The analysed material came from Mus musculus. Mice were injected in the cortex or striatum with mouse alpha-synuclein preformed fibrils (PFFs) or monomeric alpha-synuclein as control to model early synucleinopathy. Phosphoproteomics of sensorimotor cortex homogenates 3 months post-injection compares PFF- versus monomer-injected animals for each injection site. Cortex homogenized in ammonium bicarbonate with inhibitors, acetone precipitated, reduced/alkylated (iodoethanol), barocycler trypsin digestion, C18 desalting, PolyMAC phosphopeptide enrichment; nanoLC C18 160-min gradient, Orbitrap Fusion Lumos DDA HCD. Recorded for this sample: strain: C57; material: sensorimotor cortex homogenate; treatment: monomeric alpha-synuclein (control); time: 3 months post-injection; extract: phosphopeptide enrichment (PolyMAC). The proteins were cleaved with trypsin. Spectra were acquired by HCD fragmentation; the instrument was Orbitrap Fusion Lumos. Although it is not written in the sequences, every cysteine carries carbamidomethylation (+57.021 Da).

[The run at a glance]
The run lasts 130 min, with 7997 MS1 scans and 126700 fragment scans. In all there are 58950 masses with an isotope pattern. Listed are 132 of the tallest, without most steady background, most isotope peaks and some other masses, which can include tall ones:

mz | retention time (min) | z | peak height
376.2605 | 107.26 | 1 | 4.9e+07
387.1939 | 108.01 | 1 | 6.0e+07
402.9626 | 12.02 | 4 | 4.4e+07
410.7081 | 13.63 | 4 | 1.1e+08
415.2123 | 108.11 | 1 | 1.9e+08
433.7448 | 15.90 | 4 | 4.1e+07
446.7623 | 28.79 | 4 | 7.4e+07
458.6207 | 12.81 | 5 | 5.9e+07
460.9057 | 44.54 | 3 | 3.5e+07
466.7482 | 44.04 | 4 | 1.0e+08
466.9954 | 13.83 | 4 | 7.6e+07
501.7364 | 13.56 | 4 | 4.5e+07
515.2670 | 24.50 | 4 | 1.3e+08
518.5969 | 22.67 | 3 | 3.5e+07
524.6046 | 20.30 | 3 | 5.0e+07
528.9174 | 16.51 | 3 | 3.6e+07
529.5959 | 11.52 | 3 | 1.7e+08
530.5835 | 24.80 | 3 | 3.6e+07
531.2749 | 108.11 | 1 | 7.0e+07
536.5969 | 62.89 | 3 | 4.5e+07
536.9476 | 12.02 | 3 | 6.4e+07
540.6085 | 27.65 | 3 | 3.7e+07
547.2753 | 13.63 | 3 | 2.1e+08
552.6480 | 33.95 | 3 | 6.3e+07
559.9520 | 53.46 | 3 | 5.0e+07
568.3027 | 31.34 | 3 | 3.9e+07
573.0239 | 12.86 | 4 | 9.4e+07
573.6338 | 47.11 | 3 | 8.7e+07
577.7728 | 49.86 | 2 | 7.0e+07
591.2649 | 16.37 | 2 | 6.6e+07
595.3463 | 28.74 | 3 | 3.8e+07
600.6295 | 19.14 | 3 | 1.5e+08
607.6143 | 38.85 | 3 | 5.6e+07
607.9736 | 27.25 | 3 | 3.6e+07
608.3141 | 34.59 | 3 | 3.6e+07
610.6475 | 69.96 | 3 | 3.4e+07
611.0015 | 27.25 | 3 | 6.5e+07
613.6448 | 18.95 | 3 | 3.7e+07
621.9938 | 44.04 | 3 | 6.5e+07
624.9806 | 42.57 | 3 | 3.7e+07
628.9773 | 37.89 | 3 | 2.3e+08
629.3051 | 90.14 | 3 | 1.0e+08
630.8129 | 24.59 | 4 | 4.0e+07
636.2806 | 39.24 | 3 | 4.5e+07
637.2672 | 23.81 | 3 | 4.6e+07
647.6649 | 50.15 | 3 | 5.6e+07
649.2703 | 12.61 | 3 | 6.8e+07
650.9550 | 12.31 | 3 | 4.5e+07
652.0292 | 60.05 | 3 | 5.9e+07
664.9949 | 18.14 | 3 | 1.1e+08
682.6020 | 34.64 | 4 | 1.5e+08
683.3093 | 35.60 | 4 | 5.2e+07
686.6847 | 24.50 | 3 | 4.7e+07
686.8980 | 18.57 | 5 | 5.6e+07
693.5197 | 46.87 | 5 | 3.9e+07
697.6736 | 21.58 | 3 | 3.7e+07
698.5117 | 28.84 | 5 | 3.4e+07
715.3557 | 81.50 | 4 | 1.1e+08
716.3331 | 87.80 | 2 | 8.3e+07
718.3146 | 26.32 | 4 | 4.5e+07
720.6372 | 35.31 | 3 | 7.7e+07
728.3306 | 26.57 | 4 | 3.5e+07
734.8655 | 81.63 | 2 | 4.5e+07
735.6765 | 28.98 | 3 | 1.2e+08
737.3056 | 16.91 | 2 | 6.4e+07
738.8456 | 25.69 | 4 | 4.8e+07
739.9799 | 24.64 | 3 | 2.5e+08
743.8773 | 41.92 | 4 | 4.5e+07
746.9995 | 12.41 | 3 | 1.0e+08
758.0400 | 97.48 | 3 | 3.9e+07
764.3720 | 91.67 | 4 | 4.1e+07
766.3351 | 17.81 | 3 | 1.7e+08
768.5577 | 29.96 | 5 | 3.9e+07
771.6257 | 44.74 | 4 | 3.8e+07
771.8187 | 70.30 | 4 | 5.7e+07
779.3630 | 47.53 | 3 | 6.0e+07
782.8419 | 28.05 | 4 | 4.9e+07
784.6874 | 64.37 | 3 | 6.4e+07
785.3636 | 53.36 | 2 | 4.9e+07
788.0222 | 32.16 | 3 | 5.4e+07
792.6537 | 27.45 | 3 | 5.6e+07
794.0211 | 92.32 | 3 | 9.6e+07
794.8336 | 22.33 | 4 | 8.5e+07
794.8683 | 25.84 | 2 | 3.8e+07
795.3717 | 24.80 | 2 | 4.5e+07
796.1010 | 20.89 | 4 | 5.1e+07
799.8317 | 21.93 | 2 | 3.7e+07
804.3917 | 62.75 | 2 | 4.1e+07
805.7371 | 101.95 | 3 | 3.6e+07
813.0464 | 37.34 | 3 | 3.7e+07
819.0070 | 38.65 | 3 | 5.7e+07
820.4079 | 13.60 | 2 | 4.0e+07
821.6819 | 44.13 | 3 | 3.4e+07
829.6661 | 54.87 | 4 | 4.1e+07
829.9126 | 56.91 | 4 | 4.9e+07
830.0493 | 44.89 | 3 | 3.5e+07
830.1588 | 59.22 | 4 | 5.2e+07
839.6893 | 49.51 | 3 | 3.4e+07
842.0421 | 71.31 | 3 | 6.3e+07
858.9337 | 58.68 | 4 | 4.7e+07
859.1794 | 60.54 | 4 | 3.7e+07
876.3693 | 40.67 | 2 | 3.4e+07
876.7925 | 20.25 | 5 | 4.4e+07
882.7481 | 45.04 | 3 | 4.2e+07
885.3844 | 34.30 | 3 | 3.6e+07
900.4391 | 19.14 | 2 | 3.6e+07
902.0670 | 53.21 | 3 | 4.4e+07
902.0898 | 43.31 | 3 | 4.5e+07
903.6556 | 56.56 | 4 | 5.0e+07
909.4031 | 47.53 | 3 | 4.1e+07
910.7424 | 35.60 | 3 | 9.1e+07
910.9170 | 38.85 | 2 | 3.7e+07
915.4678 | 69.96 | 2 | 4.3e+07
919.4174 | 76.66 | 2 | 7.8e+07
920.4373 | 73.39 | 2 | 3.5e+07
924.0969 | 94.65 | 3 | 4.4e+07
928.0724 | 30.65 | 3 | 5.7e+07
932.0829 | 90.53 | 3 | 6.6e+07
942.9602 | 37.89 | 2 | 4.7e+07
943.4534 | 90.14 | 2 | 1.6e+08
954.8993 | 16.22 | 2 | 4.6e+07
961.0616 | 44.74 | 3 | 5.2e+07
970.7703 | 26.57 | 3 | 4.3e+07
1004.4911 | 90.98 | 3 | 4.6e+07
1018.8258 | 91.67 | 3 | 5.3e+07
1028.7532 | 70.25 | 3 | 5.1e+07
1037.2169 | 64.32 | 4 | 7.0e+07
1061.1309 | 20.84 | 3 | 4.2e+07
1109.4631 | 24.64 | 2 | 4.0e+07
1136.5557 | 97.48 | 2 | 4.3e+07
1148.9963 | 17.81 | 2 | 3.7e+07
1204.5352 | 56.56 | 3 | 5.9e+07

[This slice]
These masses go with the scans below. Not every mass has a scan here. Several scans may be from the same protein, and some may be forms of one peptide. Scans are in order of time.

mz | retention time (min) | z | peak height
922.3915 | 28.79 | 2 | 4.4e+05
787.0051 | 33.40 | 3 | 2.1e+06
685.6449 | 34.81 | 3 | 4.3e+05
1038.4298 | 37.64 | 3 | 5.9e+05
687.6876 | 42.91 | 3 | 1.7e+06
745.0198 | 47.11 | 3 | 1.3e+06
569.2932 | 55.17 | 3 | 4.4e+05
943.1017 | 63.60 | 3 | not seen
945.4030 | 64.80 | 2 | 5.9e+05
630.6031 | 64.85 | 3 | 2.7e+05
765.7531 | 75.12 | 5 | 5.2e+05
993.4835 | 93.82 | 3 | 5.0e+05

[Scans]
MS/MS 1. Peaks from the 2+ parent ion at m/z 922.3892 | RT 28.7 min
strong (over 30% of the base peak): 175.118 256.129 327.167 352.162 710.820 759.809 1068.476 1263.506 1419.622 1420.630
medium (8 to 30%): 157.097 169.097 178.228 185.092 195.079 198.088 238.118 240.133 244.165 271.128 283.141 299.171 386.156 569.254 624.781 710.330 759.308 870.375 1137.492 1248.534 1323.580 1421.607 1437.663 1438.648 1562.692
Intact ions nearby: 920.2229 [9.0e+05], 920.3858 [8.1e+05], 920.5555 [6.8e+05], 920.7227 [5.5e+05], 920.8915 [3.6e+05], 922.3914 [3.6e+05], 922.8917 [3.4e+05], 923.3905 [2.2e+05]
Fragment assignments:
- y9, 1068.476
- b3, 256.129
- y13-98 13C, 1420.630
- y13-98, 1419.622
- b4, 327.167
- y1, 175.118
- y10-98, 1137.492
- y7, 870.375
- b3-18, 238.118
- b2, 185.092
- a2, 157.097
- internal PGQ, 283.141
- y10-98^2, 569.254
- internal PA, 169.097
- y13^2, 759.308
- internal PAA, 240.133
- a4, 299.171
Proposed peptide: SPAAPGQS[+79.9663]PTGSVCYER
Probability correct: 0.90
Source protein: Cold shock domain-containing protein E1 (Csde1, Q91W50)

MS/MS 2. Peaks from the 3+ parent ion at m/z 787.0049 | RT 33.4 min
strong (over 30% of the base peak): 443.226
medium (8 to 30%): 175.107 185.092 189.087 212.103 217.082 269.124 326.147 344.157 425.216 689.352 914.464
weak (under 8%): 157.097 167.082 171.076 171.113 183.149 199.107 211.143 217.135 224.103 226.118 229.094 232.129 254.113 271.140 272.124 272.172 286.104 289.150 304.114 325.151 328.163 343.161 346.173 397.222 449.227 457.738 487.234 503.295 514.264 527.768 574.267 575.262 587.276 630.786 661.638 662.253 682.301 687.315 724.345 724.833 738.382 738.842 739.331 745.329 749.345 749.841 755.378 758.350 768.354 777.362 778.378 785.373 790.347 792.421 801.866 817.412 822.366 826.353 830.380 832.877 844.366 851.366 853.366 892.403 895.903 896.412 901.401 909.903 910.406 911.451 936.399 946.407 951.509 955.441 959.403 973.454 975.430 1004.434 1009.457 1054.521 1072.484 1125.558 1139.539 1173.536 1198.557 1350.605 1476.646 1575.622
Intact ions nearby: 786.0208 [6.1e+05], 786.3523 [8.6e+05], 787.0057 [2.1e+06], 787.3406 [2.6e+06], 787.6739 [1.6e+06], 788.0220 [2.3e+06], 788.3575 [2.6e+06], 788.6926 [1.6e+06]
Fragment assignments:
- y6, 443.226
- b2, 217.082
- internal PGG, 212.103
- internal PGGG, 269.124
- y2, 175.107
- internal PGGGG, 326.147
- a2, 189.087
- b3, 304.114
- internal PTCK, 487.234
- y7, 514.264
- y10, 785.373
- y5, 346.173
- internal PSS-18, 254.113
- b17-98^2 13C, 910.406
- y4, 289.150
- y2-18, 157.097
- internal PTCKS, 574.267
- internal GGGG, 229.094
- b17-98^2, 909.903
- y4-18, 271.140
- y3, 232.129
- internal APG, 226.118
- b7, 790.347
- internal PSSA, 343.161
- internal PSS, 272.124
- b6, 662.253
- b13-98, 1476.646
- b3-18, 286.104
- b22-98^2, 1072.484
Proposed peptide: SESPTCKSCKS[+79.9663]ELPSSAPGGGGV
Probability correct: 0.60
Could also be: SESPTCKS[+79.9663]CKSELPSSAPGGGGV (confidence 0.30)
These differ only in where the modification sits.
Source protein: FXYD domain-containing ion transport regulator 7 (Fxyd7, P59648)

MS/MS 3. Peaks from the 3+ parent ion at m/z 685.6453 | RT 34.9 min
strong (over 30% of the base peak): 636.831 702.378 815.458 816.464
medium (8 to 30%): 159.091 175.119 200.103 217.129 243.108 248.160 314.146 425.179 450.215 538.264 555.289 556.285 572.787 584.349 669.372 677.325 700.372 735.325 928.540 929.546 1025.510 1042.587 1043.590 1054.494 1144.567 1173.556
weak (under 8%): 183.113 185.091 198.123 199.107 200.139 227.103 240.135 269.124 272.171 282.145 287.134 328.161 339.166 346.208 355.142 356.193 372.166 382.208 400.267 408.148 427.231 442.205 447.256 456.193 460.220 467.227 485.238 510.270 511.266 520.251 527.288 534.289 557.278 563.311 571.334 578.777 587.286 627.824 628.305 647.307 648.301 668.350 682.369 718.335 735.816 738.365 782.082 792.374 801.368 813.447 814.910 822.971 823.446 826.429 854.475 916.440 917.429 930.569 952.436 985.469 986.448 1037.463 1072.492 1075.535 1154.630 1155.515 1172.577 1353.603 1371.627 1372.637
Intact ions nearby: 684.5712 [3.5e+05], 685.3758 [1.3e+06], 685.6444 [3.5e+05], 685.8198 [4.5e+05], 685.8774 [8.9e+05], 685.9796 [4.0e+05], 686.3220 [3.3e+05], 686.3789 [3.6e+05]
Fragment assignments:
- imm(W), 159.091
- y13^2, 735.325
- y1, 175.119
- y11-98, 1173.556
- y6, 700.372
- y8-17^2, 450.215
- y5, 571.334
- y3, 400.267
- b4-17, 456.193
- y10-98, 1072.492
- y8, 916.440
- b3-17, 355.142
- y9-98, 985.469
- b3, 372.166
- y6-18, 682.369
Proposed peptide: WGQTLPTTSS[+79.9663]TDEGNPKR
Probability correct: 0.55
Could also be: WGQTLPTTS[+79.9663]STDEGNPKR (confidence 0.20); WGQTLPTTSST[+79.9663]DEGNPKR (confidence 0.05)
These differ only in where the modification sits.
Source protein: Spectrin beta chain (Sptbn4, Q8VIE5)
Probably co-isolated: GAAQNIIPASTGAAK (2+), giving b3 200.103, b4 328.161, y4 346.208, b5 442.205, y5 447.256, y6 534.289, b6 555.289, y8 702.378, y9 815.458, y10 928.540, y11 1042.587

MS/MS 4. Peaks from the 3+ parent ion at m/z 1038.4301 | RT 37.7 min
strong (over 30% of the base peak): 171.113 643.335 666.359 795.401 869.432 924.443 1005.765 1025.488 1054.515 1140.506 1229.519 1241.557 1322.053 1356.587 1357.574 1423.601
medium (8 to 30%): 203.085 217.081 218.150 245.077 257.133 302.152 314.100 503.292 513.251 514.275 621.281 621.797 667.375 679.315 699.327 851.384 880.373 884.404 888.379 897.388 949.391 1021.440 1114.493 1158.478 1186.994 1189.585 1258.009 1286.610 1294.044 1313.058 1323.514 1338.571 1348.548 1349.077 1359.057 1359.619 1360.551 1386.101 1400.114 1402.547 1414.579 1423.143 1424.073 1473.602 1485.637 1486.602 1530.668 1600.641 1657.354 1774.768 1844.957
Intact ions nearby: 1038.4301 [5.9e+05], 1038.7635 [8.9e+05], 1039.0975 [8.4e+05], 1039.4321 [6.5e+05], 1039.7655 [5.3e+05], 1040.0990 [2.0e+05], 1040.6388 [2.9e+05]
Fragment assignments:
- y8, 1025.488
- y24-98^2, 1357.574
- y5, 666.359
- y10, 1241.557
- y6, 795.401
- y9, 1140.506
- b7, 643.335
- b11, 1054.515
- y23-98^2, 1322.053
- y7, 924.443
- precursor-98^3, 1005.765
- y11, 1356.587
- b2, 171.113
- b9, 869.432
- b3, 302.152
- b15-98, 1530.668
- y4, 503.292
- y2, 218.150
- y13, 1600.641
- b17-98, 1774.768
- y12, 1485.637
- b13-98, 1286.610
- y10^2, 621.281
- y11-18, 1338.571
- internal ED, 245.077
- y20-98^2, 1186.994
- y8^2, 513.251
- internal DT, 217.081
- internal MA, 203.085
Proposed peptide: GLMAGGRPEGQYS[+79.9663]EDEDTDTEEYREAK
Probability correct: 0.99
Source protein: Chaperone Ric-8A (Ric8a, Q3TIR3)

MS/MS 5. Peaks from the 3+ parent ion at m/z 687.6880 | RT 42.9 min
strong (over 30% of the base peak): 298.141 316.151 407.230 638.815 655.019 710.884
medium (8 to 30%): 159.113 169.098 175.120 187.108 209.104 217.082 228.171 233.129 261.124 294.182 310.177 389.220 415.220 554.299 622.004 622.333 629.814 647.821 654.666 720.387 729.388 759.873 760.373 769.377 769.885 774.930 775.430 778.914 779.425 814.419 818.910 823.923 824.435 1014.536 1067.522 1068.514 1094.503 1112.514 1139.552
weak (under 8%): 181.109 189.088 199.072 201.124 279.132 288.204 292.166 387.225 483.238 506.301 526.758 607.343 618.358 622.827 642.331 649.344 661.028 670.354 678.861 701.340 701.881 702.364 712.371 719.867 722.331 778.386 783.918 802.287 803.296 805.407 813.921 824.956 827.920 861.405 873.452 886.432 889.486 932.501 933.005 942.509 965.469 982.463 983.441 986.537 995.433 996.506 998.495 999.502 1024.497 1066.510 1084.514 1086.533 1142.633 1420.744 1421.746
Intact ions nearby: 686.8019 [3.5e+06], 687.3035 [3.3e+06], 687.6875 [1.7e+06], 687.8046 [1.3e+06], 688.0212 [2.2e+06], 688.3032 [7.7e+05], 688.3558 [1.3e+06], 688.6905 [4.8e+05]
Fragment assignments:
- y3, 407.230
- b3-18, 298.141
- b3, 316.151
- y12-98^2, 710.884
- internal PY-28, 233.129
- b11-98^2, 622.333
- y12^2 13C, 760.373
- internal PY, 261.124
- y12^2, 759.873
- y2, 310.177
- b13-18^2 13C, 769.885
- b13-18^2, 769.377
- internal SE, 217.082
- y13-98^2 13C, 775.430
- internal VK, 228.171
- y13-98^2, 774.930
- b2, 187.108
- b2-18, 169.098
- b14-18^2, 818.910
- a2, 159.113
- b13-98^2, 729.388
- b4, 415.220
- y16^3, 654.666
- y3-18, 389.220
- y13^2, 823.923
- y16-98^2 13C, 933.005
- a4, 387.225
- b14^2, 827.920
- internal TV, 201.124
- y4, 506.301
- y16-98^2, 932.501
- y5, 607.343
- y14^2, 873.452
- b13^2, 778.386
- internal SE-28, 189.088
- y2-18, 292.166
- internal SE-18, 199.072
Proposed peptide: VSEVKPTYRNS[+79.9663]ITVPYK
Probability correct: 0.75
Could also be: VSEVKPT[+79.9663]YRNSITVPYK (confidence 0.20)
These differ only in where the modification sits.
Source protein: Transcriptional activator protein Pur-alpha (Pura, P42669)

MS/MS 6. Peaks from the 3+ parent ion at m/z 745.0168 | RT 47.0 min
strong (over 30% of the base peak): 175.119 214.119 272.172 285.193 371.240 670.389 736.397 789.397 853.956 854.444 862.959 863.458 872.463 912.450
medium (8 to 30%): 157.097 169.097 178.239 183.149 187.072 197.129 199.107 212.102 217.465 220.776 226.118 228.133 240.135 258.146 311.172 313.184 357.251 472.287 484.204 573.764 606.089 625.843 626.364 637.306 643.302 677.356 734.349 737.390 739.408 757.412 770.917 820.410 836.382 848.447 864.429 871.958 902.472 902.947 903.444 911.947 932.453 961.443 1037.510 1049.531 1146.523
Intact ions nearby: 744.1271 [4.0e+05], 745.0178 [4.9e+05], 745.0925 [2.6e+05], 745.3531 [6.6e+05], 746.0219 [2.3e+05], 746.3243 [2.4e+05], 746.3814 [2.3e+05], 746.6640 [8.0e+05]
Fragment assignments:
- b3, 214.119
- y6, 670.389
- a4, 285.193
- y17-98^2 13C, 912.450
- y8-98, 854.444
- y1, 175.119
- y3, 371.240
- y14-98^2, 736.397
- b2, 157.097
- y17-98^2, 911.947
- b4, 313.184
- y7-98, 739.408
- y10, 1146.523
- y10^2, 573.764
- y4-17^2, 228.133
- y4, 472.287
Proposed peptide: GVGVPSS[+79.9663]PVRAPPDS[+79.9663]PTTPVR
Probability correct: 0.70
Could also be: GVGVPS[+79.9663]SPVRAPPDS[+79.9663]PTTPVR (confidence 0.20)
These differ only in where the modification sits.
Source protein: Tau-tubulin kinase 1 (Ttbk1, Q6PCN3)

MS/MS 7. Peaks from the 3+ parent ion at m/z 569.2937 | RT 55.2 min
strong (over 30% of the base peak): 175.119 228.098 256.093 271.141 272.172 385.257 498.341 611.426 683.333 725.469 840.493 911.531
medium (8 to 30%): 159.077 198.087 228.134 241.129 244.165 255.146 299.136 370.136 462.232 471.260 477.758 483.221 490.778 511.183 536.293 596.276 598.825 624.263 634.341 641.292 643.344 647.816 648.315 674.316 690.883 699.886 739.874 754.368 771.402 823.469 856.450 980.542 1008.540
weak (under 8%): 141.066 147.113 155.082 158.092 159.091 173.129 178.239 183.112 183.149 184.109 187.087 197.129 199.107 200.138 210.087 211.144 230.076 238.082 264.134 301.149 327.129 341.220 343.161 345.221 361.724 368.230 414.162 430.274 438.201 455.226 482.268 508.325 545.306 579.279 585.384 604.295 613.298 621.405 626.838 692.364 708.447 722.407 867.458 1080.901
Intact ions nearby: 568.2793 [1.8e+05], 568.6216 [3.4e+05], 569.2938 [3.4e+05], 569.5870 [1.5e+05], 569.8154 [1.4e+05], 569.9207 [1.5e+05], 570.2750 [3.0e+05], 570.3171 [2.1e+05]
Fragment assignments:
- y12^2, 683.333
- y1, 175.119
- y13^2, 739.874
- y13-98^2, 690.883
- y12-98^2, 634.341
- b3, 228.134
- y11^2, 647.816
- y7, 771.402
- y11-98^2, 598.825
- y12-18^2, 674.316
- y7-17, 754.368
- y5, 545.306
- y1-17, 158.092
- a3, 200.138
- y10^2, 604.295
- y3, 345.221
- b4, 341.220
Proposed peptide: AGVLASLRS[+79.9663]PEAEAVR
Probability correct: 0.95
Source protein: Spectrin beta chain (Sptbn4, Q8VIE5)

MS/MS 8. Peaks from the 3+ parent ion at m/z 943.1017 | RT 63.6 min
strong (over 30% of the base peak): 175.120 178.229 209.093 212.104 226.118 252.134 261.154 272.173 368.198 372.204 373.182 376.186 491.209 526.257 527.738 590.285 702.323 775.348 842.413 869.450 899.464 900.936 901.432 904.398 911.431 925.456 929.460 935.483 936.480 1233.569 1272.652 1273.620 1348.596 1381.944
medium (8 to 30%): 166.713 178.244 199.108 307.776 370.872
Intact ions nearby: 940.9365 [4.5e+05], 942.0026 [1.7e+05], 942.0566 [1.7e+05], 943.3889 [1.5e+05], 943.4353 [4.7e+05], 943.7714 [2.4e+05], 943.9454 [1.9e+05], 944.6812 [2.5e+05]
Fragment assignments:
- b2-17, 226.118
- y17^2 13C, 901.432
- y13, 1348.596
- y9, 904.398
- y8, 775.348
- b9-98, 929.460
- y5, 491.209
- b7-98, 702.323
- y17^2, 900.936
- b3-17, 373.182
- y3, 261.154
- y6, 590.285
- y4, 376.186
- y12, 1233.569
- b3-18, 372.204
Proposed peptide: NKFGS[+79.9663]ADNIPNLKDSLEEGQVDDGGK
Probability correct: 0.90
Source protein: Transmembrane and coiled-coil domains protein 1 (Tmcc1, Q69ZZ6)

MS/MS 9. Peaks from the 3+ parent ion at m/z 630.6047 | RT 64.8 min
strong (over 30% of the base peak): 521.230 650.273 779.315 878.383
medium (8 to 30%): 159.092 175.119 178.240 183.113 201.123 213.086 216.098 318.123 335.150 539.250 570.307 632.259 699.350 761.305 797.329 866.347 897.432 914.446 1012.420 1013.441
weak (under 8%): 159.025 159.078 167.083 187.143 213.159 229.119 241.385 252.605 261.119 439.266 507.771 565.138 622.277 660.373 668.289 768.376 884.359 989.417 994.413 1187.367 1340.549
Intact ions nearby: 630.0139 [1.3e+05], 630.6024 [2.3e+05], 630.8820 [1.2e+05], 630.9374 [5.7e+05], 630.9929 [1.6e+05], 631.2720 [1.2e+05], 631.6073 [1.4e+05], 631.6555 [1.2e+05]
Fragment assignments:
- y5, 779.315
- y6, 878.383
- y4, 650.273
- y3, 521.230
- y1, 175.119
- y2, 335.150
- b6, 797.329
- b8, 1012.420
- b6-98, 699.350
- internal VE-28, 201.123
- b8-98, 914.446
- imm(W), 159.092
- y5-18, 761.305
- b5-98, 570.307
- internal SQ, 216.098
- b7-18, 866.347
- y4-18, 632.259
- y2-17, 318.123
- b8-18, 994.413
- y7-17, 989.417
- internal VE, 229.119
- b5, 668.289
- y3-17^2, 252.605
- b4-98, 439.266
- b7, 884.359
- y3^2, 261.119
Proposed peptide: KLQS[+79.9663]MESQVEEWCR
Probability correct: 0.99
Source protein: Spectrin beta chain (Sptbn4, Q8VIE5)

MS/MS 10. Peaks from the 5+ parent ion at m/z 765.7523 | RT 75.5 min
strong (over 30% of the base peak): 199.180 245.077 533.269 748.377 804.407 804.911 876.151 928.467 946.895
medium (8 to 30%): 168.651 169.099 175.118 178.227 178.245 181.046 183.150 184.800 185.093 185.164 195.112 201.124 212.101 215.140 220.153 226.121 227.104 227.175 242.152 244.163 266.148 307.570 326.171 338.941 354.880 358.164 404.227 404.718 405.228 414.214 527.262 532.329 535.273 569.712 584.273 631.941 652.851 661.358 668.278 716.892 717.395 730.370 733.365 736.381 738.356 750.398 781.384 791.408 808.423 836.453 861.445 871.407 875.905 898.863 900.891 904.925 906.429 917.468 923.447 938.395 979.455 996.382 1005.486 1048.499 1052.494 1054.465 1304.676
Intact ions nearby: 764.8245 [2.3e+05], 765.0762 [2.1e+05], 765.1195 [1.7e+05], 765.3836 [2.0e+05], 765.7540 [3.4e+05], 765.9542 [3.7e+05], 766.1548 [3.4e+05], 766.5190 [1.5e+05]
Fragment assignments:
- y16-98^2, 946.895
- a2, 199.180
- y4, 533.269
- y1, 175.118
- y7, 923.447
- b2, 227.175
- y6, 808.423
- b9-18, 1048.499
- y6-17, 791.408
- y6^2, 404.718
- y8, 1052.494
- b8, 979.455
- y9^2, 584.273
- y7-17, 906.429
- y5, 661.358
- internal IYH, 414.214
- y3, 404.227
- internal LPD, 326.171
Proposed peptide: ILDEIEEHSIKIYHLPDAES[+79.9663]DEDEDFKEQTR picked at isotope +1
Probability correct: 0.80
Could also be: ILDEIEEHS[+79.9663]IKIYHLPDAESDEDEDFKEQTR picked at isotope +1 (confidence 0.05)
These differ only in where the modification sits.
Source protein: Septin-2 (Septin2, P42208)

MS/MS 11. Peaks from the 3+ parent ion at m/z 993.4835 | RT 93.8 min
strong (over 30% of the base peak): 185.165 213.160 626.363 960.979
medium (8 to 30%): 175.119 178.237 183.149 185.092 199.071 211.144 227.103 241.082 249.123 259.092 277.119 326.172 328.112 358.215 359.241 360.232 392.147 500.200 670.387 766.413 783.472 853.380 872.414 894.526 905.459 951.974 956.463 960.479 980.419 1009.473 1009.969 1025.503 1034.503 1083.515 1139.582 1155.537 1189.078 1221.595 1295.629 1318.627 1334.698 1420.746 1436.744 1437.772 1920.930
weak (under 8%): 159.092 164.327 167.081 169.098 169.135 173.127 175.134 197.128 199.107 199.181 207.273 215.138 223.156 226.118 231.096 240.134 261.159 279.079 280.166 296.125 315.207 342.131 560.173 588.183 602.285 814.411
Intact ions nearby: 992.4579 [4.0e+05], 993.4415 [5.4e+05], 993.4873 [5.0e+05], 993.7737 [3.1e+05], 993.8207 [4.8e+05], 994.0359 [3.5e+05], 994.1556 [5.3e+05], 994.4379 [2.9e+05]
Fragment assignments:
- y6, 626.363
- a2, 185.165
- y18-98^2 13C, 960.979
- b2, 213.160
- internal FED, 392.147
- y18^2 13C, 1009.969
- y18-98^2, 960.479
- internal DPL, 326.172
- y1, 175.119
- y8-98, 766.413
- y18^2, 1009.473
- y3-17, 358.215
- internal PATDD, 500.200
- y10, 1155.537
- y9-98, 894.526
- y13-98, 1420.746
- b3, 360.232
- y11, 1318.627
- internal EDP, 342.131
Proposed peptide: VLFEDPLFPATDDSLYYKGT[+79.9663]PGPTVR
Probability correct: 0.90
Source protein: Calpain-5 (Capn5, O08688)

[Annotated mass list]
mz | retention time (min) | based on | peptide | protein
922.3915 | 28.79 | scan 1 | SPAAPGQS[+79.9663]PTGSVCYER | Csde1
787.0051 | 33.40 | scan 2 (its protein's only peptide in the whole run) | SESPTCKSCKS[+79.9663]ELPSSAPGGGGV (site uncertain) | Fxyd7 (rests on one peptide)
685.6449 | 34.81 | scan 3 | WGQTLPTTSS[+79.9663]TDEGNPKR (site uncertain) | Sptbn4
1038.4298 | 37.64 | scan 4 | GLMAGGRPEGQYS[+79.9663]EDEDTDTEEYREAK | Ric8a
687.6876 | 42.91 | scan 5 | VSEVKPTYRNS[+79.9663]ITVPYK (site uncertain) | Pura
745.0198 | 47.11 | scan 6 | GVGVPSS[+79.9663]PVRAPPDS[+79.9663]PTTPVR (site uncertain) | Ttbk1
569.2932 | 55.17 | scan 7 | AGVLASLRS[+79.9663]PEAEAVR | Sptbn4
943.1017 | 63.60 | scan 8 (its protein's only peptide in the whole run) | NKFGS[+79.9663]ADNIPNLKDSLEEGQVDDGGK | Tmcc1 (rests on one peptide)
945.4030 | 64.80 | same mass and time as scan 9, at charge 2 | KLQS[+79.9663]MESQVEEWCR | Sptbn4
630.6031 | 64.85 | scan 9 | KLQS[+79.9663]MESQVEEWCR | Sptbn4
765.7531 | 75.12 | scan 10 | ILDEIEEHSIKIYHLPDAES[+79.9663]DEDEDFKEQTR picked at isotope +1 (site uncertain) | Septin2
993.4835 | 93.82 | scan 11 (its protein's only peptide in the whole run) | VLFEDPLFPATDDSLYYKGT[+79.9663]PGPTVR | Capn5 (rests on one peptide)

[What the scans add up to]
- Scans 3, 7 and 9: 3 peptides of Spectrin beta chain (Sptbn4, Q8VIE5). These scans cover residues 1447-1460, 1574-1589 and 2532-2549 of its 2561 residues.